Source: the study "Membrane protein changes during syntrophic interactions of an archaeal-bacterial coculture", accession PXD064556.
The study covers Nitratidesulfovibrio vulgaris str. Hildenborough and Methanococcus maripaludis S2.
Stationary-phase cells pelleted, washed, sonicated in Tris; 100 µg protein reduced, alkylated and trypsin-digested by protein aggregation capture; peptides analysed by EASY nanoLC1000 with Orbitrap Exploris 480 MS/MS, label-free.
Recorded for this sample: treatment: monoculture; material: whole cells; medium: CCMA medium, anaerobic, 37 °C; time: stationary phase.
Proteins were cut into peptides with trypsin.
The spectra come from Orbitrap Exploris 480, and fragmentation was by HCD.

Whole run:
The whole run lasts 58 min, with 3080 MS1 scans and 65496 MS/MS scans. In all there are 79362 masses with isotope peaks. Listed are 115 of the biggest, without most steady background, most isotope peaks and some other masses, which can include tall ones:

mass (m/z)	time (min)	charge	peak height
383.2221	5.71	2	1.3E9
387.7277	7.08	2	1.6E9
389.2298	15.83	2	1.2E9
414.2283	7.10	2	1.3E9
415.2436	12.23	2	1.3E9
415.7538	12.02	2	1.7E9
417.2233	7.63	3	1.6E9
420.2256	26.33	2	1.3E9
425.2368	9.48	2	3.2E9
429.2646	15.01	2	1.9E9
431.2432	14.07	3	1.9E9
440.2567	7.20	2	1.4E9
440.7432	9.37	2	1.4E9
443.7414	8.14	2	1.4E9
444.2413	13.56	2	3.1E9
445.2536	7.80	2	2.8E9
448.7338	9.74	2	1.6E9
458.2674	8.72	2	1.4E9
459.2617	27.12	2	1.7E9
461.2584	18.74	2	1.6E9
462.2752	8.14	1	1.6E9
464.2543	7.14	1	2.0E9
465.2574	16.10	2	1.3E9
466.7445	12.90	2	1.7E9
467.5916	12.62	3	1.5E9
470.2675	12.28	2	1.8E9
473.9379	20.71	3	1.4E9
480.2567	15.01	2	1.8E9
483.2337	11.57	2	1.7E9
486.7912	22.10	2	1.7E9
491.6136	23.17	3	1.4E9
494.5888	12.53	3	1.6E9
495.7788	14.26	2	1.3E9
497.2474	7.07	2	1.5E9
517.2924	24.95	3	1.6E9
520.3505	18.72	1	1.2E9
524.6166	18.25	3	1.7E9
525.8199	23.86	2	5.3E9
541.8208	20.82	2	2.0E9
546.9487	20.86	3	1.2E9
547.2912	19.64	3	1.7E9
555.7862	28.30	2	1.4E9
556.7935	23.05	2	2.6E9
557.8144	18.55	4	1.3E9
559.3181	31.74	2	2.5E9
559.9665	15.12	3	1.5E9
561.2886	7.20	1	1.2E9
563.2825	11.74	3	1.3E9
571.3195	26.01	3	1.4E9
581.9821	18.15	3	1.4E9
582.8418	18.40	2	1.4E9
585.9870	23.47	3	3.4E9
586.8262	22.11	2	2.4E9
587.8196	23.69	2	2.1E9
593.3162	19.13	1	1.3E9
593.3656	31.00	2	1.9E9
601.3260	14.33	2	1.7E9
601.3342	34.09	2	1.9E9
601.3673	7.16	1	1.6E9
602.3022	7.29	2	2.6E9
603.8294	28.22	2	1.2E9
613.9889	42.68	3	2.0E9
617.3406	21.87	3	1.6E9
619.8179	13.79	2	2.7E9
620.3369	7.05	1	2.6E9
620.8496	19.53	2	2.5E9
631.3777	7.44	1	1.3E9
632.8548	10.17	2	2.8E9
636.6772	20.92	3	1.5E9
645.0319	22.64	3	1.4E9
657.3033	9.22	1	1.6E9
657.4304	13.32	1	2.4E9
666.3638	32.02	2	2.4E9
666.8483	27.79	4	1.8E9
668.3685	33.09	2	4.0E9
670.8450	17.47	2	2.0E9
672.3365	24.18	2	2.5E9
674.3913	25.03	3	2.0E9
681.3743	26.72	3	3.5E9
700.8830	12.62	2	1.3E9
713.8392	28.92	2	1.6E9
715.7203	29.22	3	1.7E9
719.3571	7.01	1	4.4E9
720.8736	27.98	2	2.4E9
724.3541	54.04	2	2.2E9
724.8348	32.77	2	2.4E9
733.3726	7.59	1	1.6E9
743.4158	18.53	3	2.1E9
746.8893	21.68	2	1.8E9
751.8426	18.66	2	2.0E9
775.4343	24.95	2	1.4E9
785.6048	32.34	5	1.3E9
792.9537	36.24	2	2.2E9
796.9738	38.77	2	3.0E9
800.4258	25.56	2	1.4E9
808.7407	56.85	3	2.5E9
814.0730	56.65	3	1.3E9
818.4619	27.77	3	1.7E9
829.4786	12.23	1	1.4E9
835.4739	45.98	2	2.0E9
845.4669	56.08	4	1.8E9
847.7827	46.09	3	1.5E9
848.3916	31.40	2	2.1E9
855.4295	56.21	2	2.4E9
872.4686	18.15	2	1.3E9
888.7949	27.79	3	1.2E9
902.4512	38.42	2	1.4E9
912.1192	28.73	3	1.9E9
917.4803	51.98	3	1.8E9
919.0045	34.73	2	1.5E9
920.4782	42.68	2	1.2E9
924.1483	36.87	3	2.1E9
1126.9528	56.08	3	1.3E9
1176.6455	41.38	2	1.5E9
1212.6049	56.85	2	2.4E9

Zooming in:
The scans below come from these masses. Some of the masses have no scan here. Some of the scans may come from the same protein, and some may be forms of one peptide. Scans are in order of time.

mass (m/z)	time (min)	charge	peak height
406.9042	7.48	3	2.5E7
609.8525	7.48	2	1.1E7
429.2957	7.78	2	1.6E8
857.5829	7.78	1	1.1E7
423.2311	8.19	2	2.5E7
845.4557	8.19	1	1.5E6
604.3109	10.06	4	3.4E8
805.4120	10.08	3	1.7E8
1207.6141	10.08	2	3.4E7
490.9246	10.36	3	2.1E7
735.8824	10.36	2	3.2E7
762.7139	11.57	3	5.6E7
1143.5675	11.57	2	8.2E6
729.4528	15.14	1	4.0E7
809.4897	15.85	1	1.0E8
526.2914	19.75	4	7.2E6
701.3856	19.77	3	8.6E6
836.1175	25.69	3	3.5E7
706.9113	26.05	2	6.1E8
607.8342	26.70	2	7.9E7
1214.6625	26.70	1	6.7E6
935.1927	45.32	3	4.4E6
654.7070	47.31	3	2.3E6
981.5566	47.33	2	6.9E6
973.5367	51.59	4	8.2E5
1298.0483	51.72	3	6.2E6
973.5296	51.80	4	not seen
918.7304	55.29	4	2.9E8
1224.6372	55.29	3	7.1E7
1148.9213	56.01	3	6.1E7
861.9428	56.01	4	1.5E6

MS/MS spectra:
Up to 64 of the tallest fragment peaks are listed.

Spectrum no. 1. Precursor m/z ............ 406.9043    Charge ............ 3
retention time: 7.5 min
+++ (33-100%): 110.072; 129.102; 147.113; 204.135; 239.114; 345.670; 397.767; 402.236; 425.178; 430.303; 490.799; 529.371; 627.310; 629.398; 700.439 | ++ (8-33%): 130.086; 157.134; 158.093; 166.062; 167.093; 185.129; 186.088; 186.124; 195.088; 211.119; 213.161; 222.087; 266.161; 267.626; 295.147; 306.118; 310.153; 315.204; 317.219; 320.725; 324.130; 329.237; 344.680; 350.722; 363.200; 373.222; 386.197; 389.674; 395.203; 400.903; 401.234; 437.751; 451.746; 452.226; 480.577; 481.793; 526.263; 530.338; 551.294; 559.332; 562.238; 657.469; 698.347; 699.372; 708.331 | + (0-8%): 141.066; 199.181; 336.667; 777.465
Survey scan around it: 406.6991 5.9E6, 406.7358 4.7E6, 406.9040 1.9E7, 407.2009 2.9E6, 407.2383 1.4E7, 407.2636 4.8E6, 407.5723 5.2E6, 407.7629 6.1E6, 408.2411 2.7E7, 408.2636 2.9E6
Sequence: THADHKVLIGK
How sure: 99%
Annotation:
147.113  y1 +K
204.135  y2 +G
317.219  y3 +I
430.303  y4 +L
529.371  y5 +V
657.469  y6 +K
329.237  y6++
397.767  y7++ +H
490.799  y9++ +AD
559.332  y10++ +H
373.222  y10+++
239.114  b2 +TH
310.153  b3 +A
425.178  b4 +D
562.238  b5 +H
345.670  b6++ +K
395.203  b7++ +V
451.746  b8++ +L
129.102  y1-H2O
130.086  y1-NH3
186.124  y2-H2O
320.725  y6-NH3++
481.793  y9-H2O++
336.667  b6-H2O++
386.197  b7-H2O++
211.119  a2
400.903  prec-H2O+++
213.161  internal VL
266.161  internal HK
324.130  internal HAD
452.226  internal ADHK
110.072  Imm-H
401.234  prec-H2O+++ M+1

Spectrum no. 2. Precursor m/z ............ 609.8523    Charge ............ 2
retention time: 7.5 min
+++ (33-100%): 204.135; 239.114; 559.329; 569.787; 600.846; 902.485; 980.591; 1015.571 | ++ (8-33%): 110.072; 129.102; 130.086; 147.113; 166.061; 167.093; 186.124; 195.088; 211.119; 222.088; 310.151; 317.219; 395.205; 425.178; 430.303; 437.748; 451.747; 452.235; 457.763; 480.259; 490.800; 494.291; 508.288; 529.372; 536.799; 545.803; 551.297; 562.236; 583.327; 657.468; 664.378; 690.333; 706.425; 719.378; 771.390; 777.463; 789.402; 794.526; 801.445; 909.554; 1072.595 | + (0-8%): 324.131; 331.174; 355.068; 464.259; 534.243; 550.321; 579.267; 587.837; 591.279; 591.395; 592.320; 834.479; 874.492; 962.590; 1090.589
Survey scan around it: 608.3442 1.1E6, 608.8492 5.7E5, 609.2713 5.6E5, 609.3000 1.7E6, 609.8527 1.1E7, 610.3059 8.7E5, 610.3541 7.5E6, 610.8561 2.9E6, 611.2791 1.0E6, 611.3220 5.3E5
The same neutral mass as scan 1, in a different charge state and at about the same time. Shared peaks include that scan's y1, y2, y3, y4, y5, y6, y9++ and y10++.
Sequence: THADHKVLIGK
How sure: 99%
Annotation:
147.113  y1 +K
204.135  y2 +G
317.219  y3 +I
430.303  y4 +L
529.372  y5 +V
657.468  y6 +K
794.526  y7 +H
909.554  y8 +D
980.591  y9 +A
490.800  y9++
559.329  y10++ +H
239.114  b2 +TH
310.151  b3 +A
425.178  b4 +D
562.236  b5 +H
690.333  b6 +K
789.402  b7 +V
395.205  b7++
902.485  b8 +L
451.747  b8++
1015.571  b9 +I
508.288  b9++
1072.595  b10 +G
536.799  b10++
129.102  y1-H2O
130.086  y1-NH3
186.124  y2-H2O
550.321  y10-H2O++
771.390  b7-H2O
211.119  a2
534.243  a5
874.492  a8
600.846  prec-H2O++
324.131  internal HAD
480.259  internal DHKV
110.072  Imm-H

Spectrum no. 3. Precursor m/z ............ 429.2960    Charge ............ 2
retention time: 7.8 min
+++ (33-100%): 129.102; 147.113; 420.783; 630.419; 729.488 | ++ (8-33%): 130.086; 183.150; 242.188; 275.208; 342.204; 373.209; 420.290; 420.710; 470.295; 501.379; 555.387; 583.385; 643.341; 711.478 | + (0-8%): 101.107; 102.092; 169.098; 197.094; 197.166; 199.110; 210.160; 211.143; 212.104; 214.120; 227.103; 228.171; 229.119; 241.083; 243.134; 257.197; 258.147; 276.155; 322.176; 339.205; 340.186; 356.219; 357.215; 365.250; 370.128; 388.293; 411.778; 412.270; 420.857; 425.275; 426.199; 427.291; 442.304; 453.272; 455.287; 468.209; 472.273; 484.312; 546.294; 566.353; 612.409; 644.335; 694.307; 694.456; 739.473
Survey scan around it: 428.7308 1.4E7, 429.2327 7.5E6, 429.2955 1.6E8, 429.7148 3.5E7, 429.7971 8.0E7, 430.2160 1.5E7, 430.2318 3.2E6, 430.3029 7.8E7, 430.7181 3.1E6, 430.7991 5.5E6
Sequence: KVEILKK
How sure: 95%
Annotation:
147.113  y1 +K
275.208  y2 +K
388.293  y3 +L
501.379  y4 +I
630.419  y5 +E
729.488  y6 +V
365.250  y6++
228.171  b2 +KV
357.215  b3 +E
470.295  b4 +I
583.385  b5 +L
711.478  b6 +K
129.102  y1-H2O
130.086  y1-NH3
257.197  y2-H2O
612.409  y5-H2O
210.160  b2-H2O
211.143  b2-NH3
339.205  b3-H2O
340.186  b3-NH3
453.272  b4-NH3
566.353  b5-NH3
694.456  b6-NH3
101.107  a1
442.304  a4
555.387  a5
420.290  prec-H2O++
420.783  prec-NH3++
229.119  internal VE
242.188  internal LK
243.134  internal EI
342.204  internal VEI
356.219  internal EIL
455.287  internal VEIL
484.312  internal EILK

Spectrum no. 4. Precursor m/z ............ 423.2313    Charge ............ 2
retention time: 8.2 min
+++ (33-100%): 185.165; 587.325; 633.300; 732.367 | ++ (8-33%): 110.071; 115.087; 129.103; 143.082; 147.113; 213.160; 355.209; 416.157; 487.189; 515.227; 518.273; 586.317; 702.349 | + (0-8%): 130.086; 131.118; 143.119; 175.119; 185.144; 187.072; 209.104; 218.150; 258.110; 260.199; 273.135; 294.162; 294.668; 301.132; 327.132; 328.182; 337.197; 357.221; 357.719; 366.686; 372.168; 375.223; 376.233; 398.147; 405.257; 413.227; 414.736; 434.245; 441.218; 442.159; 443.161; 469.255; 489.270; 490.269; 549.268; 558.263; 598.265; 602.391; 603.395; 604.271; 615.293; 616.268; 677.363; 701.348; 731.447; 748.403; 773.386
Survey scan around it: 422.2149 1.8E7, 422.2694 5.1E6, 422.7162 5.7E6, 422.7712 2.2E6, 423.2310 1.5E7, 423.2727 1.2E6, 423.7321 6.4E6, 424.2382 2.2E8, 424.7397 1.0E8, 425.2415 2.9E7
Sequence: IVDYHAK
How sure: 99%
Annotation:
147.113  y1 +K
218.150  y2 +A
355.209  y3 +H
518.273  y4 +Y
633.300  y5 +D
732.367  y6 +V
366.686  y6++
213.160  b2 +IV
129.103  y1-H2O
130.086  y1-NH3
337.197  y3-H2O
615.293  y5-H2O
616.268  y5-NH3
185.165  a2
209.104  internal HA
273.135  internal YH-CO
301.132  internal YH
372.168  internal YHA
416.157  internal DYH
515.227  internal VDYH
110.071  Imm-H
Probably co-isolated: AADPNDIK (2+), giving b2 143.082, b3 258.110, y2 260.199, y3 375.223, y4 489.270, y5 586.317, y6 701.348

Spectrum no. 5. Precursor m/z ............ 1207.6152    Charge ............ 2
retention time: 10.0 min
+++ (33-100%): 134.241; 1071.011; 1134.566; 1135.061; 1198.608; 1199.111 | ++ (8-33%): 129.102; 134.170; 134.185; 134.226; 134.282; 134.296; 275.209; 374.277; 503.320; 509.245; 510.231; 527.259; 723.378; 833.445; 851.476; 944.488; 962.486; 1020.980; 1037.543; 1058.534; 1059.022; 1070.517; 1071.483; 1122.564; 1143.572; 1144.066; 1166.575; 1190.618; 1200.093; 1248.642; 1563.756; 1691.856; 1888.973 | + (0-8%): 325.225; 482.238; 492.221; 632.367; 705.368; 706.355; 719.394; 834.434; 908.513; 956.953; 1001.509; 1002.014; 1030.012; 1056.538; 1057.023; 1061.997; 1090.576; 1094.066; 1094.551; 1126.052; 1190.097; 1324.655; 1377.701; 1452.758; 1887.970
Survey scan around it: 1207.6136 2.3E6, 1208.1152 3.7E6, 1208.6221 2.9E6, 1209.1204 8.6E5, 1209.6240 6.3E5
Sequence: GLGAGGNPVKGEESAKENSEEVKK
How sure: 99%
Annotation:
275.209  y2 +KK
374.277  y3 +V
503.320  y4 +E
632.367  y5 +E
719.394  y6 +S
833.445  y7 +N
962.486  y8 +E
1090.576  y9 +K
1248.642  y11 +SA
1377.701  y12 +E
1563.756  y14 +GE
1691.856  y15 +K
1887.970  y17 +PV
944.488  y17++
1001.509  y18++ +N
1030.012  y19++ +G
1058.534  y20++ +G
1094.066  y21++ +A
1122.564  y22++ +G
527.259  b7
723.378  b9 +PV
851.476  b10 +K
1037.543  b12 +GE
1166.575  b13 +E
1324.655  b15 +SA
1452.758  b16 +K
1020.980  b21++
1070.517  b22++ +V
1134.566  b23++ +K
129.102  y1-H2O
509.245  b7-H2O
510.231  b7-NH3
705.368  b9-H2O
706.355  b9-NH3
1061.997  b22-NH3++
1126.052  b23-NH3++
1198.608  prec-H2O++
1199.111  prec-NH3++
325.225  internal PVK
1002.014  y18++ M+1
1071.011  b22++ M+1
1135.061  b23++ M+1
1888.973  y17 M+1

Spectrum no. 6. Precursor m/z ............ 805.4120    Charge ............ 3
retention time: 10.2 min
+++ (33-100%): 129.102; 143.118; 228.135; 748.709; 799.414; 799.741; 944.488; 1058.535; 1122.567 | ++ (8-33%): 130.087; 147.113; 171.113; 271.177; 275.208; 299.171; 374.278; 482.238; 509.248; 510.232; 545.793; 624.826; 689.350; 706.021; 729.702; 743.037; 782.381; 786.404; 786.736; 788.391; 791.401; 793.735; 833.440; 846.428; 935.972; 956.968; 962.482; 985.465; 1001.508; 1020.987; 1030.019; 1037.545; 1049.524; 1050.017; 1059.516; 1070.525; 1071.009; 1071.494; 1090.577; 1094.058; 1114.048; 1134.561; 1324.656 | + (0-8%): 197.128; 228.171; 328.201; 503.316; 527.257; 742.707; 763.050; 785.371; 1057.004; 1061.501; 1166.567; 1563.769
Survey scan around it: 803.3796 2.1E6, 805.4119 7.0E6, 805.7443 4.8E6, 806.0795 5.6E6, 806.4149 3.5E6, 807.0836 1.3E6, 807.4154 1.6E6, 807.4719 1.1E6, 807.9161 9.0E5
Same neutral mass as scan 5, in a different charge state and at about the same time. Recurring here: scan 5's y9, y14, y17++, y18++, y19++, y20++, y21++ and y22++.
Sequence: GLGAGGNPVKGEESAKENSEEVKK
How sure: 99%
Annotation:
147.113  y1 +K
275.208  y2 +K
374.278  y3 +V
503.316  y4 +E
833.440  y7 +NSE
962.482  y8 +E
1090.577  y9 +K
545.793  y9++
624.826  y11++ +SA
689.350  y12++ +E
1563.769  y14 +GE
782.381  y14++
846.428  y15++ +K
944.488  y17++ +PV
1001.508  y18++ +N
1030.019  y19++ +G
1058.535  y20++ +G
1094.058  y21++ +A
729.702  y21+++
1122.567  y22++ +G
748.709  y22+++
786.404  y23+++ +L
171.113  b2 +GL
228.135  b3 +G
299.171  b4 +A
527.257  b7 +GGN
1037.545  b12
1166.567  b13 +E
1324.656  b15 +SA
791.401  b17++ +KE
1020.987  b21++
1070.525  b22++ +V
1134.561  b23++ +K
129.102  y1-H2O
130.087  y1-NH3
935.972  y17-NH3++
1049.524  y20-H2O++
1050.017  y20-NH3++
1114.048  y22-NH3++
509.248  b7-H2O
510.232  b7-NH3
1061.501  b22-H2O++
143.118  a2
271.177  a4
799.414  prec-H2O+++
799.741  prec-NH3+++
197.128  internal PV
228.171  internal VK
786.736  y23+++ M+1

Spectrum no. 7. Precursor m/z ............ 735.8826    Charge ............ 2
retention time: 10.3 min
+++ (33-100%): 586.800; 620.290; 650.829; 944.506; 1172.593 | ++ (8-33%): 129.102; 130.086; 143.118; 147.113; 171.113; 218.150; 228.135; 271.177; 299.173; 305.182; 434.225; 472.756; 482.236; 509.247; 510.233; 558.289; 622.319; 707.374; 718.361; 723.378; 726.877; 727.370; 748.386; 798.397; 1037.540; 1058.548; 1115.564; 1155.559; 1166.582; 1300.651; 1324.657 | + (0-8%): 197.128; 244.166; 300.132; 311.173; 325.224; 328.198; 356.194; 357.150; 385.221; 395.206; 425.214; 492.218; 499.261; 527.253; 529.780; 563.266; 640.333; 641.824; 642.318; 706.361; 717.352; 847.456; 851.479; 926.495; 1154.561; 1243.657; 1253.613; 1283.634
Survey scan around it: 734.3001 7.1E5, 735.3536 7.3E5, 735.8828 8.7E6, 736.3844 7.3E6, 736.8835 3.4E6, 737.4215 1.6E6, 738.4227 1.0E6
Relative to scan 6, this peptide measures about 943.46 Da lighter. The peaks in common include that scan's b2, b3, b4, b7, b12, b13, b15 and y1. Shifted by that mass, divided by the ion's charge: that scan's y17++ to 472.756 (y9++ here), y18++ to 529.780 (y10++ here), y19++ to 558.289 (y11++ here), y20++ to 586.800 (y12++ here), y21++ to 622.319 (y13++ here).
Sequence: GLGAGGNPVKGEESAK
How sure: 99%
Annotation:
147.113  y1 +K
218.150  y2 +A
305.182  y3 +S
434.225  y4 +E
563.266  y5 +E
620.290  y6 +G
748.386  y7 +K
847.456  y8 +V
944.506  y9 +P
472.756  y9++
1058.548  y10 +N
529.780  y10++
1115.564  y11 +G
558.289  y11++
1172.593  y12 +G
586.800  y12++
622.319  y13++ +A
1300.651  y14 +G
650.829  y14++
707.374  y15++ +L
171.113  b2 +GL
228.135  b3 +G
299.173  b4 +A
356.194  b5 +G
527.253  b7 +GN
723.378  b9 +PV
851.479  b10 +K
1037.540  b12 +GE
1166.582  b13 +E
1253.613  b14 +S
1324.657  b15 +A
129.102  y1-H2O
130.086  y1-NH3
926.495  y9-H2O
1155.559  y12-NH3
1283.634  y14-NH3
641.824  y14-H2O++
642.318  y14-NH3++
395.206  b6-H2O
509.247  b7-H2O
510.233  b7-NH3
143.118  a2
271.177  a4
328.198  a5
499.261  a7
726.877  prec-H2O++
727.370  prec-NH3++
197.128  internal PV
300.132  internal AGGN
311.173  internal NPV
325.224  internal PVK
640.333  internal PVKGEE

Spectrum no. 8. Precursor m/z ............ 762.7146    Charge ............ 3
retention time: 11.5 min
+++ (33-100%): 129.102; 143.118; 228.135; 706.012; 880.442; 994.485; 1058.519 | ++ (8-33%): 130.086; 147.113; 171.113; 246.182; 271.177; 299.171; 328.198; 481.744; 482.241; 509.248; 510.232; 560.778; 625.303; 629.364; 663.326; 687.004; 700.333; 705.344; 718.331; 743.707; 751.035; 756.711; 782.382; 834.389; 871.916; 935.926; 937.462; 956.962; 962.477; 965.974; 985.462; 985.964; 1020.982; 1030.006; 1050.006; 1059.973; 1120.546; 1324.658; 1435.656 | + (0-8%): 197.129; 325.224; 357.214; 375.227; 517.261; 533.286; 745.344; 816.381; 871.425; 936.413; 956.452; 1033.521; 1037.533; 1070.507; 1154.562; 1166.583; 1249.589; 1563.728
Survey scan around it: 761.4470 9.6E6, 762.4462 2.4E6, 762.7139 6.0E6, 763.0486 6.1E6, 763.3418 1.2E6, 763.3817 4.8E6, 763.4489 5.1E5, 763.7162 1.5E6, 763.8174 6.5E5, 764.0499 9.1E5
Compared with scan 6, the neutral mass is about 128.09 Da lighter. The peaks in common include scan 6's b3, b4, b12, b13, b15, b21++, b22++ and y1. Shifted by that mass: scan 6's y3 to 246.182 (y2 here), y4 to 375.227 (y3 here), y7 to 705.344 (y6 here), y8 to 834.389 (y7 here), y9 to 962.477 (y8 here).
Sequence: GLGAGGNPVKGEESAKENSEEVK
How sure: 99%
Annotation:
147.113  y1 +K
246.182  y2 +V
375.227  y3 +E
705.344  y6 +NSE
834.389  y7 +E
962.477  y8 +K
481.744  y8++
1033.521  y9 +A
517.261  y9++
1120.546  y10 +S
560.778  y10++
1249.589  y11 +E
625.303  y11++
1435.656  y13 +GE
718.331  y13++
1563.728  y14 +K
782.382  y14++
880.442  y16++ +PV
937.462  y17++ +N
965.974  y18++ +G
994.485  y19++ +G
1030.006  y20++ +A
687.004  y20+++
1058.519  y21++ +G
706.012  y21+++
743.707  y22+++ +L
171.113  b2 +GL
228.135  b3 +G
299.171  b4 +A
1037.533  b12
1166.583  b13 +E
1324.658  b15 +SA
956.452  b20++
1020.982  b21++ +E
1070.507  b22++ +V
129.102  y1-H2O
130.086  y1-NH3
357.214  y3-H2O
816.381  y7-H2O
871.425  y16-H2O++
871.916  y16-NH3++
956.962  y18-H2O++
985.964  y19-NH3++
1050.006  y21-NH3++
509.248  b7-H2O
510.232  b7-NH3
143.118  a2
271.177  a4
756.711  prec-H2O+++
197.129  internal PV
325.224  internal PVK

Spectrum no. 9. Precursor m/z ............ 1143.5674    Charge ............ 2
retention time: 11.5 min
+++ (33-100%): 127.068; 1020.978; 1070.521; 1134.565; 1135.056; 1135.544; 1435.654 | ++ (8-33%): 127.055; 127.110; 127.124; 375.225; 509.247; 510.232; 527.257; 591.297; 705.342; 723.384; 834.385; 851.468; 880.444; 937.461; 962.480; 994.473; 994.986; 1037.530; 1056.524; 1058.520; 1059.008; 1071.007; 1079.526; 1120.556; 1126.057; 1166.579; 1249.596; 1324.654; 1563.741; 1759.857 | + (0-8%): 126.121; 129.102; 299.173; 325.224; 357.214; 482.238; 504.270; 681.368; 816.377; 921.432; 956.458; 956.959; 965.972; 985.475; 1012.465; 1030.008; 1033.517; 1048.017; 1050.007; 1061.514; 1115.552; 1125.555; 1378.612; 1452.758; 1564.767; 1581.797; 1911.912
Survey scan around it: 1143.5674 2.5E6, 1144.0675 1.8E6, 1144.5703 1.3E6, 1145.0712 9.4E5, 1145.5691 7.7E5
The same neutral mass as scan 8, in a different charge state and at about the same time. The peaks in common include scan 8's y13, y14, y16++, y17++, y18++, y19++, y20++ and y21++.
Sequence: GLGAGGNPVKGEESAKENSEEVK
How sure: 99%
Annotation:
375.225  y3 +EVK
504.270  y4 +E
591.297  y5 +S
705.342  y6 +N
834.385  y7 +E
962.480  y8 +K
1033.517  y9 +A
1120.556  y10 +S
1249.596  y11 +E
1378.612  y12 +E
1435.654  y13 +G
1563.741  y14 +K
1759.857  y16 +PV
880.444  y16++
937.461  y17++ +N
965.972  y18++ +G
994.473  y19++ +G
1030.008  y20++ +A
1058.520  y21++ +G
299.173  b4
527.257  b7 +GGN
723.384  b9 +PV
851.468  b10 +K
1037.530  b12 +GE
1166.579  b13 +E
1324.654  b15 +SA
1452.758  b16 +K
1581.797  b17 +E
1911.912  b20 +NSE
956.458  b20++
1020.978  b21++ +E
1070.521  b22++ +V
129.102  y1-H2O
357.214  y3-H2O
816.377  y7-H2O
956.959  y18-H2O++
985.475  y19-H2O++
1050.007  y21-NH3++
509.247  b7-H2O
510.232  b7-NH3
1564.767  b17-NH3
1012.465  b21-NH3++
1061.514  b22-H2O++
1134.565  prec-H2O++
1135.056  prec-NH3++
325.224  internal PVK

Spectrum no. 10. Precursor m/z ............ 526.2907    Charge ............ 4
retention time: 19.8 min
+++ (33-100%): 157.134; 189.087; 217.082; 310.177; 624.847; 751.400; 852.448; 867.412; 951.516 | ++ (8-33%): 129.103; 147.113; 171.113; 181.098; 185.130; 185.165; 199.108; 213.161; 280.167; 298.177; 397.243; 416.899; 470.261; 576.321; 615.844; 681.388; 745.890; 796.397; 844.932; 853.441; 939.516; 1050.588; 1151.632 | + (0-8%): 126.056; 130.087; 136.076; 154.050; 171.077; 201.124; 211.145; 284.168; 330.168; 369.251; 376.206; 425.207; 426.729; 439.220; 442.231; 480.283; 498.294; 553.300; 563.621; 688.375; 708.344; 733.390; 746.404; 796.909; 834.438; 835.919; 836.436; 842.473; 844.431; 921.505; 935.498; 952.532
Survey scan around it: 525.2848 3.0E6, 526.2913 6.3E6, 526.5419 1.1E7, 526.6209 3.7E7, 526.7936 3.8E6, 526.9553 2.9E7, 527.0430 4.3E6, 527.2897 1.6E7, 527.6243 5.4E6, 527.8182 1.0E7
Sequence: IVAINTDAQQLVKTHADHK
How sure: 90%
Annotation:
147.113  y1 +K
284.168  y2 +H
708.344  y6
836.436  y7 +K
935.498  y8 +V
688.375  y12++
745.890  y13++ +D
853.441  y15++ +NT
213.161  b2 +IV
129.103  y1-H2O
130.087  y1-NH3
844.431  y15-H2O++
844.932  y15-NH3++
185.165  a2
Probably co-isolated: SEIPTVVTPTKDYK (3+), giving b2 217.082, y2 310.177, b3 330.168, y3 425.207, y4 553.300, y6 751.400, y7 852.448, y8 951.516, y9 1050.588, y10 1151.632

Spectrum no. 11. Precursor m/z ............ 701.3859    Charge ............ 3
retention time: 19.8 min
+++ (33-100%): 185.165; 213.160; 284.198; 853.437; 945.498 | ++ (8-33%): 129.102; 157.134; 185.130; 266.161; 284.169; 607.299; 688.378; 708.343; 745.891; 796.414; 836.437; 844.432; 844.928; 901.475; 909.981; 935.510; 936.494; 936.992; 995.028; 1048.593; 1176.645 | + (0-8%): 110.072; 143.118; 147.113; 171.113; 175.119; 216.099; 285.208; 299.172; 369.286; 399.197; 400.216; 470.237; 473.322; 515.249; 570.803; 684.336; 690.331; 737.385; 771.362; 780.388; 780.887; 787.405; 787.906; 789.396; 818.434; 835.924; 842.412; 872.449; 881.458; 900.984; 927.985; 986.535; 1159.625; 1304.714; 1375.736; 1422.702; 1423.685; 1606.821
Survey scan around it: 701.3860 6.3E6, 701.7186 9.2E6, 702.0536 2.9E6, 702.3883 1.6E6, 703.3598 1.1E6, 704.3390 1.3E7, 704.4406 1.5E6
Same neutral mass as scan 10, in a different charge state and at about the same time. Shared peaks include scan 10's y1, y2, y6, y7, y8, y12++, y13++ and y15++.
Sequence: IVAINTDAQQLVKTHADHK
How sure: 99%
Annotation:
147.113  y1 +K
284.169  y2 +H
399.197  y3 +D
470.237  y4 +A
607.299  y5 +H
708.343  y6 +T
836.437  y7 +K
935.510  y8 +V
1048.593  y9 +L
1176.645  y10 +Q
1304.714  y11 +Q
1375.736  y12 +A
688.378  y12++
745.891  y13++ +D
796.414  y14++ +T
853.437  y15++ +N
945.498  y17++ +AI
995.028  y18++ +V
213.160  b2 +IV
284.198  b3 +A
909.981  b17++
129.102  y1-H2O
266.161  y2-H2O
690.331  y6-H2O
818.434  y7-H2O
1159.625  y10-NH3
737.385  y13-NH3++
787.405  y14-H2O++
787.906  y14-NH3++
844.432  y15-H2O++
844.928  y15-NH3++
936.494  y17-H2O++
936.992  y17-NH3++
900.984  b17-H2O++
901.475  b17-NH3++
185.165  a2
143.118  internal VA-CO
157.134  internal AI-CO
171.113  internal VA
185.130  internal AI
216.099  internal NT
299.172  internal AIN
110.072  Imm-H

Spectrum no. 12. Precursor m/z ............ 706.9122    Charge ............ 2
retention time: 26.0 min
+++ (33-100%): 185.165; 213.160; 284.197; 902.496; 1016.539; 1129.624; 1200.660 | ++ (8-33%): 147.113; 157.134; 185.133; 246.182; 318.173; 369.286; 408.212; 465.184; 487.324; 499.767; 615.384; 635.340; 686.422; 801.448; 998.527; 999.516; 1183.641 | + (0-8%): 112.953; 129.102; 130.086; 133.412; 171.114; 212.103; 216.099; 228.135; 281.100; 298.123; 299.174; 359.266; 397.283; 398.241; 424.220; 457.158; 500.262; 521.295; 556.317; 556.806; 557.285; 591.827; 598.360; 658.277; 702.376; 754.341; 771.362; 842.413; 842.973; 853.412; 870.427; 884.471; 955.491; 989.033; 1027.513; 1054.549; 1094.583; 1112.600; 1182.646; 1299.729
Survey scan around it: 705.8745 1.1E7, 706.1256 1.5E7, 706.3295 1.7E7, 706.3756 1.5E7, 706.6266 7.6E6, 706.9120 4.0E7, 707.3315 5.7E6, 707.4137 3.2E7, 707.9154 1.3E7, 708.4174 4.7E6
Against scan 10, this peptide measures about 689.32 Da lighter. The peaks in common include scan 10's b2 and y1. Moved by the same mass: that scan's y8 to 246.182 (y2 here).
Sequence: IVAINTDAQQLVK
How sure: 99%
Annotation:
147.113  y1 +K
246.182  y2 +V
359.266  y3 +L
487.324  y4 +Q
615.384  y5 +Q
686.422  y6 +A
801.448  y7 +D
902.496  y8 +T
1016.539  y9 +N
1129.624  y10 +I
1200.660  y11 +A
1299.729  y12 +V
213.160  b2 +IV
284.197  b3 +A
397.283  b4 +I
1054.549  b10
129.102  y1-H2O
130.086  y1-NH3
598.360  y5-NH3
998.527  y9-H2O
999.516  y9-NH3
499.767  y9-H2O++
500.262  y9-NH3++
1112.600  y10-NH3
556.806  y10-NH3++
1182.646  y11-H2O
1183.641  y11-NH3
591.827  y11-H2O++
185.165  a2
369.286  a4
171.114  internal VA
216.099  internal NT
228.135  internal IN
299.174  internal AIN
398.241  internal VAIN

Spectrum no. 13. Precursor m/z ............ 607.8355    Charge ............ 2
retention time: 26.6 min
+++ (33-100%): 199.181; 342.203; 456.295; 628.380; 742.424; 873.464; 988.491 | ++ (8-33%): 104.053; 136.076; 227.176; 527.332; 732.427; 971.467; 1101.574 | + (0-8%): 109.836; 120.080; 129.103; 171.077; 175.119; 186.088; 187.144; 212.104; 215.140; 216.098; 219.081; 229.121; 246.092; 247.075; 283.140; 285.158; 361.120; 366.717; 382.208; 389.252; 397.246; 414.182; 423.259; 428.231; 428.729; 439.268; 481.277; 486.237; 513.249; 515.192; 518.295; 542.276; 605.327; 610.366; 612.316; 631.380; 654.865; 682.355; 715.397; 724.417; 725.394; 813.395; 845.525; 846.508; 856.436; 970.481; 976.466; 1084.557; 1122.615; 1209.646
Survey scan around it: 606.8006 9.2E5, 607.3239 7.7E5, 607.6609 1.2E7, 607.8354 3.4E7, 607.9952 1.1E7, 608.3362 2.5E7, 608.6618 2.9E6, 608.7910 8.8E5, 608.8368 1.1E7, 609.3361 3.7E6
Sequence: LLDMNTAPAIR
How sure: 99%
Annotation:
175.119  y1 +R
456.295  y4 +PAI
527.332  y5 +A
628.380  y6 +T
742.424  y7 +N
873.464  y8 +M
988.491  y9 +D
1101.574  y10 +L
227.176  b2 +LL
342.203  b3 +D
439.268  y4-NH3
610.366  y6-H2O
724.417  y7-H2O
725.394  y7-NH3
428.231  y8-H2O++
970.481  y9-H2O
971.467  y9-NH3
486.237  y9-NH3++
1084.557  y10-NH3
199.181  a2
216.098  internal NT
219.081  internal DM-CO
229.121  internal LD
246.092  internal MN
247.075  internal DM
361.120  internal DMN
104.053  Imm-M
428.729  y8-H2O++ M+1
Probably co-isolated: MPNAVVSGGYLTLENKK (3+), giving y3 389.252, b4 414.182, b5 513.249, y4 518.295, b6 612.316, y5 631.380, y6 732.427, b9 813.395, y10 1122.615, y11 1209.646

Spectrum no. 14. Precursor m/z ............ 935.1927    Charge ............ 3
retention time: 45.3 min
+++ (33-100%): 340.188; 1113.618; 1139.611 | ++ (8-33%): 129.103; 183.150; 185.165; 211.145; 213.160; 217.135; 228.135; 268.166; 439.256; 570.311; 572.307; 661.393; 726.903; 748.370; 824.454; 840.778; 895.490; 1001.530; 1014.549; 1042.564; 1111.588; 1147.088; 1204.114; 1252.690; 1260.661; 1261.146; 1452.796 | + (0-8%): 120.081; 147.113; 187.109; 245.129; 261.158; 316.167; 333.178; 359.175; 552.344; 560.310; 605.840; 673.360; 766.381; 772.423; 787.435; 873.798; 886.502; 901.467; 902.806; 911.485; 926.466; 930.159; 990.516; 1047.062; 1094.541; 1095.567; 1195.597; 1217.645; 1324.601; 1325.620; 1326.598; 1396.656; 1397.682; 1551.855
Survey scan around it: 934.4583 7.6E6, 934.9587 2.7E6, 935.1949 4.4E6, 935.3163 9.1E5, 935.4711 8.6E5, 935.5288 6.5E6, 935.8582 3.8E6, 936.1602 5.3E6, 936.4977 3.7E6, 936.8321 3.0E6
Sequence: LVESLGDKTAVPLEVIPFAYSTVLNK
How sure: 99%
Annotation:
147.113  y1 +K
261.158  y2 +N
661.393  y6
824.454  y7 +Y
895.490  y8 +A
1042.564  y9 +F
1139.611  y10 +P
570.311  y10++
1252.690  y11 +I
213.160  b2 +LV
1014.549  b10
1113.618  b11 +V
605.840  b12++ +P
1452.796  b14 +LE
726.903  b14++
1551.855  b15 +V
129.103  y1-H2O
886.502  y16-H2O++
185.165  a2
183.150  internal PL-CO
211.145  internal PL
217.135  internal PF-CO
228.135  internal LN
245.129  internal PF
268.166  internal AVP
316.167  internal PFA
340.188  internal PLE
439.256  internal VPLE
552.344  internal PLEVI
120.081  Imm-F

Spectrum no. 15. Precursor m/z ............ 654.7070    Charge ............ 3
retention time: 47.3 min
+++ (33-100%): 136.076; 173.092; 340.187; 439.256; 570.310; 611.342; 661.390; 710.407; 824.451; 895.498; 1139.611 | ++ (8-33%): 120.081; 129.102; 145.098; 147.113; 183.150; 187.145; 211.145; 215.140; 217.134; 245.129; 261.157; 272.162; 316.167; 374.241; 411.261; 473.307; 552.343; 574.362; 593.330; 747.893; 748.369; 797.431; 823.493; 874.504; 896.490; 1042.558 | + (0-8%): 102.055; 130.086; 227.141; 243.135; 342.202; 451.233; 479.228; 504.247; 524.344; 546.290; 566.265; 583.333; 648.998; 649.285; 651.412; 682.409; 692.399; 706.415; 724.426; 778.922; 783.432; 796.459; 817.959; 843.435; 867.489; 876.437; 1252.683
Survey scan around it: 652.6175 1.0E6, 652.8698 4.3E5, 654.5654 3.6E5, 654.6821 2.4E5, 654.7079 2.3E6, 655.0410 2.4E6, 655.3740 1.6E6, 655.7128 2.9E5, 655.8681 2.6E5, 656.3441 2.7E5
Against scan 14, the neutral mass is about 841.46 Da lighter. Shared peaks include scan 14's y2, y6, y7, y8, y9, y10, y10++ and y11. Moved by the same mass: scan 14's b10 to 173.092 (b2 here), b11 to 272.162 (b3 here), b14 to 611.342 (b6 here), b15 to 710.407 (b7 here).
Sequence: TAVPLEVIPFAYSTVLNK
How sure: 99%
Annotation:
147.113  y1 +K
261.157  y2 +N
374.241  y3 +L
473.307  y4 +V
574.362  y5 +T
661.390  y6 +S
824.451  y7 +Y
895.498  y8 +A
1042.558  y9 +F
1139.611  y10 +P
570.310  y10++
1252.683  y11 +I
173.092  b2 +TA
272.162  b3 +V
611.342  b6 +PLE
710.407  b7 +V
823.493  b8 +I
129.102  y1-H2O
130.086  y1-NH3
593.330  b6-H2O
692.399  b7-H2O
145.098  a2
183.150  internal PL-CO
211.145  internal PL
215.140  internal LE-CO
217.134  internal PF-CO
243.135  internal LE
245.129  internal PF
316.167  internal PFA
340.187  internal PLE
342.202  internal LEV
439.256  internal VPLE
479.228  internal PFAY
552.343  internal PLEVI
566.265  internal PFAYS
102.055  Imm-E
120.081  Imm-F
136.076  Imm-Y

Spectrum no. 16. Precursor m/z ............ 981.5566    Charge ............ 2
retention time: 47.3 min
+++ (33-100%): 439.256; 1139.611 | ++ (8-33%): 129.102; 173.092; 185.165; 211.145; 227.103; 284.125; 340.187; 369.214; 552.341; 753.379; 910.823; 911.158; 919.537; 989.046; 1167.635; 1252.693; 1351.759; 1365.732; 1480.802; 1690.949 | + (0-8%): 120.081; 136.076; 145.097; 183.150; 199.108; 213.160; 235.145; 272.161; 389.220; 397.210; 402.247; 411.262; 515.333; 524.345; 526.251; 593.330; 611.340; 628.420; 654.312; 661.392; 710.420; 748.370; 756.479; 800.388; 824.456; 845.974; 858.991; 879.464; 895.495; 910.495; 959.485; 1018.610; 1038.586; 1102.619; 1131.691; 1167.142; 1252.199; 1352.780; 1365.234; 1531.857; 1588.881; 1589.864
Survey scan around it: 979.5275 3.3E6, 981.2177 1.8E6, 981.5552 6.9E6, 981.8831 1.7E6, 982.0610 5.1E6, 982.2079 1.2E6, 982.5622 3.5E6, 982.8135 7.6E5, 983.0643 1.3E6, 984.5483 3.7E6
Same neutral mass as scan 15, at another charge and at about the same time. Recurring here: that scan's b3, b6, b7, y6, y7, y8, y10 and y11.
Sequence: TAVPLEVIPFAYSTVLNK
How sure: 99%
Annotation:
661.392  y6
824.456  y7 +Y
895.495  y8 +A
1139.611  y10 +PF
1252.693  y11 +I
1351.759  y12 +V
1480.802  y13 +E
1690.949  y15 +PL
845.974  y15++
173.092  b2 +TA
272.161  b3 +V
369.214  b4 +P
611.340  b6 +LE
710.420  b7 +V
1588.881  b15
129.102  y1-H2O
593.330  b6-H2O
145.097  a2
340.187  internal PLE
552.341  internal PLEVI
120.081  Imm-F
136.076  Imm-Y
Probably co-isolated: LVPEGIEGAVPYKGPTSDIVYQLIGGLR (3+), giving b2 213.160, y4 402.247, b4 439.256, y5 515.333, y7 756.479, y8 919.537, y9 1018.610, y10 1131.691, y14 1531.857

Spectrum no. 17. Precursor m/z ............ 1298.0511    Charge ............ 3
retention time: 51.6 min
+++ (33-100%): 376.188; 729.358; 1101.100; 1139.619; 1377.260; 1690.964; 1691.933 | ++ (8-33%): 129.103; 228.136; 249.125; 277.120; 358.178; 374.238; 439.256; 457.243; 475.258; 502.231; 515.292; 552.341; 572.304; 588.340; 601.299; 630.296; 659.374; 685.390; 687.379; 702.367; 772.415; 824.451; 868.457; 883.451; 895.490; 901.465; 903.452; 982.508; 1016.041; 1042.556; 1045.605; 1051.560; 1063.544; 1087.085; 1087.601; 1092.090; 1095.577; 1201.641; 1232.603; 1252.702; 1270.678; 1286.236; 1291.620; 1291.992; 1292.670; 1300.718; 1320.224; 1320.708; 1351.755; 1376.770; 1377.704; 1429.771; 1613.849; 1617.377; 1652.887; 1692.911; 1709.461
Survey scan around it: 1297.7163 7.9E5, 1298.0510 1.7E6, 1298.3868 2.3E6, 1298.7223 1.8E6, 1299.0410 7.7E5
Sequence: EFVVLADEGKLVESLGDKTAVPLEVIPFAYSTVLNK as its M+1 isotope
How sure: 99%
Annotation:
374.238  y3 +LNK
824.451  y7
895.490  y8 +A
1042.556  y9 +F
1139.619  y10 +P
1252.702  y11 +I
1351.755  y12 +V
1690.964  y15 +PLE
1045.605  y19++
277.120  b2 +EF
376.188  b3 +V
475.258  b4 +V
588.340  b5 +L
659.374  b6 +A
903.452  b8 +DE
1201.641  b11 +GKL
1300.718  b12 +V
1429.771  b13 +E
901.465  b17++
1016.041  b19++ +KT
1051.560  b20++ +A
1101.100  b21++ +V
1270.678  b24++ +PLE
1320.224  b25++ +V
1376.770  b26++ +I
129.103  y1-H2O
358.178  b3-H2O
457.243  b4-H2O
1092.090  b21-H2O++
249.125  a2
228.136  internal LN
439.256  internal VPLE
552.341  internal PLEVI

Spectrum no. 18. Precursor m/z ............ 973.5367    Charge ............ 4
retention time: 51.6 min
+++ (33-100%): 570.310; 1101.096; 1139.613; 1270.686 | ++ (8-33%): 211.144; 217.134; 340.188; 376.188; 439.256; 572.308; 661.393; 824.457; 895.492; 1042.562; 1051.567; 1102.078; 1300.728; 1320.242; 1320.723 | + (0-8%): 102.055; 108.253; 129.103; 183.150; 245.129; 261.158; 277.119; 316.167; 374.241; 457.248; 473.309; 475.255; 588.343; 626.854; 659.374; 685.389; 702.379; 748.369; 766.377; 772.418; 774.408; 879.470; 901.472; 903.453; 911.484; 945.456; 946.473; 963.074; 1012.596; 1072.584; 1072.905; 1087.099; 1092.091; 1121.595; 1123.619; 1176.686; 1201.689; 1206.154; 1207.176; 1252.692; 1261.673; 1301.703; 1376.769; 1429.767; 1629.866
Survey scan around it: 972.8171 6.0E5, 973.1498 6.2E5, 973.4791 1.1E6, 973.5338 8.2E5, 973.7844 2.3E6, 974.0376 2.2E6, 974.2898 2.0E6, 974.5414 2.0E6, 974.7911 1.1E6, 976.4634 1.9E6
Against scan 14, the neutral mass is about 1087.56 Da heavier. Recurring here: scan 14's y2, y6, y7, y8, y9, y10, y10++ and y11. Moved by the same mass, divided by the ion's charge: scan 14's b2 to 1300.728 (b12 here), b14++ to 1270.686 (b24++ here).
Sequence: EFVVLADEGKLVESLGDKTAVPLEVIPFAYSTVLNK
How sure: 99%
Annotation:
261.158  y2 +NK
374.241  y3 +L
473.309  y4 +V
661.393  y6 +ST
824.457  y7 +Y
895.492  y8 +A
1042.562  y9 +F
1139.613  y10 +P
570.310  y10++
1252.692  y11 +I
626.854  y11++
277.119  b2 +EF
376.188  b3 +V
475.255  b4 +V
588.343  b5 +L
659.374  b6 +A
774.408  b7 +D
903.453  b8 +E
1300.728  b12
1429.767  b13 +E
1629.866  b15 +SL
901.472  b17++ +GD
1051.567  b20++ +KTA
1101.096  b21++ +V
1206.154  b23++ +PL
1270.686  b24++ +E
1320.242  b25++ +V
1376.769  b26++ +I
129.103  y1-H2O
1121.595  y10-H2O
457.248  b4-H2O
1092.091  b21-H2O++
1261.673  b24-H2O++
102.055  a1
183.150  internal PL-CO
211.144  internal PL
217.134  internal PF-CO
245.129  internal PF
316.167  internal PFA
340.188  internal PLE
439.256  internal VPLE

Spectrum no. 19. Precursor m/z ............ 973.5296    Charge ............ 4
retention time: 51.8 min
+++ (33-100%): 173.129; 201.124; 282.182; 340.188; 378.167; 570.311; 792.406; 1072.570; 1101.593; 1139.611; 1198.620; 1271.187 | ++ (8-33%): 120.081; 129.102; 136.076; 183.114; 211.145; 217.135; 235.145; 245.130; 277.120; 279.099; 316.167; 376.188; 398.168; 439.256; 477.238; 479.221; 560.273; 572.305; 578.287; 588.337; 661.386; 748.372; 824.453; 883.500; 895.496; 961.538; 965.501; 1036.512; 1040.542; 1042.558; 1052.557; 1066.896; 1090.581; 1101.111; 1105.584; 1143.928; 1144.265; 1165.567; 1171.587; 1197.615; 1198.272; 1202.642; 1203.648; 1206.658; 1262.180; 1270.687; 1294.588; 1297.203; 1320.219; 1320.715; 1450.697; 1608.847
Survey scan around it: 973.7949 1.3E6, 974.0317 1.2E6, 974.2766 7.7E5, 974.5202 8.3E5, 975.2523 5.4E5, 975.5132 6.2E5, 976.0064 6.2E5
Same precursor as scan 18 and at about the same time. The peaks in common include that scan's b24++, b25++, y6, y7, y8, y9, y10 and y10++.
Sequence: EFVVLADEGKLVESLGDKTAVPLEVIPFAYSTVLNK
How sure: 90%
Annotation:
661.386  y6
824.453  y7 +Y
895.496  y8 +A
1042.558  y9 +F
1139.611  y10 +P
570.311  y10++
277.120  b2 +EF
376.188  b3 +V
588.337  b5 +VL
965.501  b18++
1101.111  b21++ +TAV
1270.687  b24++ +PLE
1320.219  b25++ +V
129.102  y1-H2O
1262.180  b24-NH3++
316.167  internal PFA
340.188  internal PLE
439.256  internal VPLE
120.081  Imm-F
136.076  Imm-Y
1320.715  b25++ M+1

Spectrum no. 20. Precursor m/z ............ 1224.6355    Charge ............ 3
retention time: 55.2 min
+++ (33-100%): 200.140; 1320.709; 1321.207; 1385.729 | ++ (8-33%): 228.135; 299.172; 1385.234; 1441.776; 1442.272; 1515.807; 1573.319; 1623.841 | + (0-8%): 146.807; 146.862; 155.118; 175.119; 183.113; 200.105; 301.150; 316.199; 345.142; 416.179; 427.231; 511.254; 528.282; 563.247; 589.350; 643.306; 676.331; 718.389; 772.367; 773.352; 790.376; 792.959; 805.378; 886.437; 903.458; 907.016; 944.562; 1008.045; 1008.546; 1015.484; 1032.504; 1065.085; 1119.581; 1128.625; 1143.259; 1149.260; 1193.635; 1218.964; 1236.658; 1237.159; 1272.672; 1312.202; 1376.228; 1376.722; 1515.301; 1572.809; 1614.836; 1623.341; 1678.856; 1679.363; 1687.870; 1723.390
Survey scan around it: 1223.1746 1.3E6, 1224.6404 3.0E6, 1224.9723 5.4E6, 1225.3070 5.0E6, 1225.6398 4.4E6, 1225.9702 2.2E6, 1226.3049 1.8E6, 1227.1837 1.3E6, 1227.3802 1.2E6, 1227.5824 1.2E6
Sequence: NIAQTDFLEPASEQLSDIDRELLELIEQSKAR
How sure: 99%
Annotation:
175.119  y1 +R
589.350  y5
718.389  y6 +E
944.562  y8 +LI
792.959  y13++
907.016  y15++ +ID
1008.045  y17++ +SD
1128.625  y19++ +QL
1236.658  y21++ +SE
1320.709  y23++ +PA
1385.234  y24++ +E
1441.776  y25++ +L
1515.301  y26++ +F
1572.809  y27++ +D
1623.341  y28++ +T
228.135  b2 +NI
299.172  b3 +A
427.231  b4 +Q
528.282  b5 +T
643.306  b6 +D
790.376  b7 +F
903.458  b8 +L
1032.504  b9 +E
1312.202  y23-NH3++
1376.228  y24-H2O++
1376.722  y24-NH3++
1614.836  y28-NH3++
1678.856  y29-NH3++
511.254  b5-NH3
772.367  b7-H2O
773.352  b7-NH3
886.437  b8-NH3
1015.484  b9-NH3
200.140  a2
1218.964  prec-NH3+++
200.105  internal AQ
301.150  internal AQT
345.142  internal QTD
416.179  internal AQTD
1008.546  y17++ M+1
1237.159  y21++ M+1
1321.207  y23++ M+1
1385.729  y24++ M+1
1442.272  y25++ M+1
1515.807  y26++ M+1
1679.363  y29-NH3++ M+1

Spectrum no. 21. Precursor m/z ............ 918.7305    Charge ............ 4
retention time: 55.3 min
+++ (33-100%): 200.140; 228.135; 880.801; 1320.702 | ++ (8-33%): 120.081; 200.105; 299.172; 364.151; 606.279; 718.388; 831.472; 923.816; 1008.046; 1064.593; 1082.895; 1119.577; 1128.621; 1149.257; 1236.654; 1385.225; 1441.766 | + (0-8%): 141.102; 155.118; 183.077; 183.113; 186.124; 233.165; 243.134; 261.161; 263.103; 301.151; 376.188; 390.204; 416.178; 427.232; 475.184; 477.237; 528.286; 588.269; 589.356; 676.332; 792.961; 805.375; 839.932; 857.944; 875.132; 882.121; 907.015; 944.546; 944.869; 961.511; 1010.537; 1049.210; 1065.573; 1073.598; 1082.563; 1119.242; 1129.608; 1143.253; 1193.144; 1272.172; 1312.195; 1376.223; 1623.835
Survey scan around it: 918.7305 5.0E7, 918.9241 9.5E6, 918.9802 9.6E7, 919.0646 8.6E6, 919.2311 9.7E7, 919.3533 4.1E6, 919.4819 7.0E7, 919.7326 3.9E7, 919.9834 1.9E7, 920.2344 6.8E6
Same neutral mass as scan 20, in a different charge state and at about the same time. Recurring here: scan 20's y13++, y15++, y17++, y19++, y21++, y23++, y24++ and y25++.
Sequence: NIAQTDFLEPASEQLSDIDRELLELIEQSKAR
How sure: 99%
Annotation:
718.388  y6
831.472  y7 +I
944.546  y8 +L
1073.598  y9 +E
792.961  y13++
907.015  y15++ +ID
1008.046  y17++ +SD
1064.593  y18++ +L
1128.621  y19++ +Q
1193.144  y20++ +E
1236.654  y21++ +S
1272.172  y22++ +A
1320.702  y23++ +P
880.801  y23+++
1385.225  y24++ +E
923.816  y24+++
1441.766  y25++ +L
961.511  y25+++
1010.537  y26+++ +F
1082.563  y28+++ +TD
228.135  b2 +NI
299.172  b3 +A
427.232  b4 +Q
528.286  b5 +T
1312.195  y23-NH3++
1376.223  y24-H2O++
200.140  a2
200.105  internal AQ
233.165  internal FL-CO
243.134  internal LE
261.161  internal FL
263.103  internal DF
301.151  internal AQT
364.151  internal TDF
376.188  internal DFL
390.204  internal FLE
416.178  internal AQTD
477.237  internal TDFL
120.081  Imm-F
1082.895  y28+++ M+1

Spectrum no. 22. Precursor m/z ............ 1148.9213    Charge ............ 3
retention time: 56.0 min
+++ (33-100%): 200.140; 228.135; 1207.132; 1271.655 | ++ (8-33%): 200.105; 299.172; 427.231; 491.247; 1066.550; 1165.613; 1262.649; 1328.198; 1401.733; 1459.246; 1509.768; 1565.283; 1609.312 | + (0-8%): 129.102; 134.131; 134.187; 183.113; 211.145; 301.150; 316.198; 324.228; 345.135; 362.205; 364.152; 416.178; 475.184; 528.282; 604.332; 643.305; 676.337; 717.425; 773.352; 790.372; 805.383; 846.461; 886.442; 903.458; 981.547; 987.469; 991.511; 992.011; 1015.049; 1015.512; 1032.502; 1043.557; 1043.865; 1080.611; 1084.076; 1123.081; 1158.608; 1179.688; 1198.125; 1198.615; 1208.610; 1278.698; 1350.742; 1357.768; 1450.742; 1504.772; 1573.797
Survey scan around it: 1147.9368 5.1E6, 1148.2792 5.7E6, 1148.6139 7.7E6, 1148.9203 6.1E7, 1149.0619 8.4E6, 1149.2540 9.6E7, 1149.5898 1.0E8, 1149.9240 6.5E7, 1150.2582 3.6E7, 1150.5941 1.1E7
Against scan 20, this peptide measures about 227.14 Da lighter. The peaks in common include scan 20's b2, b3, b4, b5, b6, b7, b8 and b9. Shifted by that mass, divided by the ion's charge: that scan's y5 to 362.205 (y3 here), y6 to 491.247 (y4 here), y8 to 717.425 (y6 here), y19++ to 1015.049 (y17++ here), y21++ to 1123.081 (y19++ here).
Sequence: NIAQTDFLEPASEQLSDIDRELLELIEQSK
How sure: 99%
Annotation:
362.205  y3 +QSK
491.247  y4 +E
604.332  y5 +I
717.425  y6 +L
846.461  y7 +E
1357.768  y11
1015.049  y17++
1123.081  y19++ +SE
1158.608  y20++ +A
1207.132  y21++ +P
1271.655  y22++ +E
1328.198  y23++ +L
1401.733  y24++ +F
1459.246  y25++ +D
1509.768  y26++ +T
1573.797  y27++ +Q
1609.312  y28++ +A
228.135  b2 +NI
299.172  b3 +A
427.231  b4 +Q
528.282  b5 +T
643.305  b6 +D
790.372  b7 +F
903.458  b8 +L
1032.502  b9 +E
129.102  y1-H2O
1198.125  y21-H2O++
1198.615  y21-NH3++
1262.649  y22-H2O++
1450.742  y25-NH3++
1565.283  y27-NH3++
773.352  b7-NH3
886.442  b8-NH3
200.140  a2
200.105  internal AQ
301.150  internal AQT
364.152  internal TDF
416.178  internal AQTD
Probably co-isolated: IPLLGQEMVVVKLDTDDDLAIVGTEAYEGVIK (3+), giving b2 211.145, b3 324.228, b9 981.547, y10 1066.550, b10 1080.611, y11 1165.613, b11 1179.688, y12 1278.698

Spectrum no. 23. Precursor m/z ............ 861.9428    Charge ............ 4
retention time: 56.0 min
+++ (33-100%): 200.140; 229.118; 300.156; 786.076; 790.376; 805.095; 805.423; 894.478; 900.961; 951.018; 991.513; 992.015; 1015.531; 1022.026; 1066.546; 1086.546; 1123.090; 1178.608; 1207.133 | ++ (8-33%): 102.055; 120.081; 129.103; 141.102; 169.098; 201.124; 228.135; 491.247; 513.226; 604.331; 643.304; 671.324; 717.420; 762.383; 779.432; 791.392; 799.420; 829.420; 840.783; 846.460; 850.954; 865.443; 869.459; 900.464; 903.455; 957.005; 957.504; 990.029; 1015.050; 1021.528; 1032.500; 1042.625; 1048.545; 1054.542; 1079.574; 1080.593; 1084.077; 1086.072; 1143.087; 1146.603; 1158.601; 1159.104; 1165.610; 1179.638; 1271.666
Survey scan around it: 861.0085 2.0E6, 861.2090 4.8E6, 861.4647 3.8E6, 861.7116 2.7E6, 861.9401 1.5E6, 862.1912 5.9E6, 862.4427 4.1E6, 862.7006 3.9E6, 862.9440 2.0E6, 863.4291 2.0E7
The same neutral mass as scan 22, at another charge and at about the same time. The peaks in common include scan 22's y5, y6, y7, y17++, y19++, y20++, y21++ and y22++.
Sequence: NIAQTDFLEPASEQLSDIDRELLELIEQSK
How sure: 99%
Annotation:
491.247  y4
604.331  y5 +I
717.420  y6 +L
846.460  y7 +E
850.954  y14++
894.478  y15++ +S
951.018  y16++ +L
1015.050  y17++ +Q
1079.574  y18++ +E
1123.090  y19++ +S
1158.601  y20++ +A
1207.133  y21++ +P
805.095  y21+++
1271.666  y22++ +E
228.135  b2 +NI
643.304  b6
790.376  b7 +F
903.455  b8 +L
1032.500  b9 +E
129.103  y1-H2O
829.420  y7-NH3
200.140  a2
762.383  a7
102.055  Imm-E
120.081  Imm-F
805.423  y21+++ M+1
1159.104  y20++ M+1

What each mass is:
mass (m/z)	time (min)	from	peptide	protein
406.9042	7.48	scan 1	THADHKVLIGK	ftsZ
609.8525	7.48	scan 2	THADHKVLIGK	ftsZ
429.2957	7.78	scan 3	KVEILKK	rpiA
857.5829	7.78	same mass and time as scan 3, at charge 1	KVEILKK	rpiA
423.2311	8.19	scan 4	IVDYHAK	rpiA
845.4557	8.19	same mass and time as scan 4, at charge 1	IVDYHAK	rpiA
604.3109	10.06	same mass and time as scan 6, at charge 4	GLGAGGNPVKGEESAKENSEEVKK	ftsZ
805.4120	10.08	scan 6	GLGAGGNPVKGEESAKENSEEVKK	ftsZ
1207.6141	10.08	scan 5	GLGAGGNPVKGEESAKENSEEVKK	ftsZ
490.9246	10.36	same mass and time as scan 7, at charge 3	GLGAGGNPVKGEESAK	ftsZ
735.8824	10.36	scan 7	GLGAGGNPVKGEESAK	ftsZ
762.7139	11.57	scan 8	GLGAGGNPVKGEESAKENSEEVK	ftsZ
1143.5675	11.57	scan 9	GLGAGGNPVKGEESAKENSEEVK	ftsZ
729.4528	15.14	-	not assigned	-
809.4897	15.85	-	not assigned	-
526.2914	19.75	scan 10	IVAINTDAQQLVKTHADHK	ftsZ
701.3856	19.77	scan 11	IVAINTDAQQLVKTHADHK	ftsZ
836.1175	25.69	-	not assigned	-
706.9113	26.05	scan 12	IVAINTDAQQLVK	ftsZ
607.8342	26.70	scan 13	LLDMNTAPAIR	rpiA
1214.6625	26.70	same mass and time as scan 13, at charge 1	LLDMNTAPAIR	rpiA
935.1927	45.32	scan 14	LVESLGDKTAVPLEVIPFAYSTVLNK	rpiA
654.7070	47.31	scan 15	TAVPLEVIPFAYSTVLNK	rpiA
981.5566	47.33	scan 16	TAVPLEVIPFAYSTVLNK	rpiA
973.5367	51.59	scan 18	EFVVLADEGKLVESLGDKTAVPLEVIPFAYSTVLNK	rpiA
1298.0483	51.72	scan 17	EFVVLADEGKLVESLGDKTAVPLEVIPFAYSTVLNK as its M+1 isotope	rpiA
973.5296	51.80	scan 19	EFVVLADEGKLVESLGDKTAVPLEVIPFAYSTVLNK	rpiA
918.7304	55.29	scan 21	NIAQTDFLEPASEQLSDIDRELLELIEQSKAR	ftsZ
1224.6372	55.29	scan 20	NIAQTDFLEPASEQLSDIDRELLELIEQSKAR	ftsZ
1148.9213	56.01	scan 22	NIAQTDFLEPASEQLSDIDRELLELIEQSK	ftsZ
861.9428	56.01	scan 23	NIAQTDFLEPASEQLSDIDRELLELIEQSK	ftsZ

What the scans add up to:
- Scans 1, 2, 5, 6, 7, 8, 9, 10, 11, 12, 20, 21, 22 and 23: 8 peptides of Cell division protein FtsZ (ftsZ, Q6LXB6). These scans cover residues 6-37, 64-87 and 92-115 of its 360 residues.
- Scans 3, 4, 13, 14, 15, 16, 17, 18 and 19: 6 peptides of Ribose-5-phosphate isomerase A (rpiA, Q6LY04). These scans cover residues 121-174 and 233-239 of its 239 residues.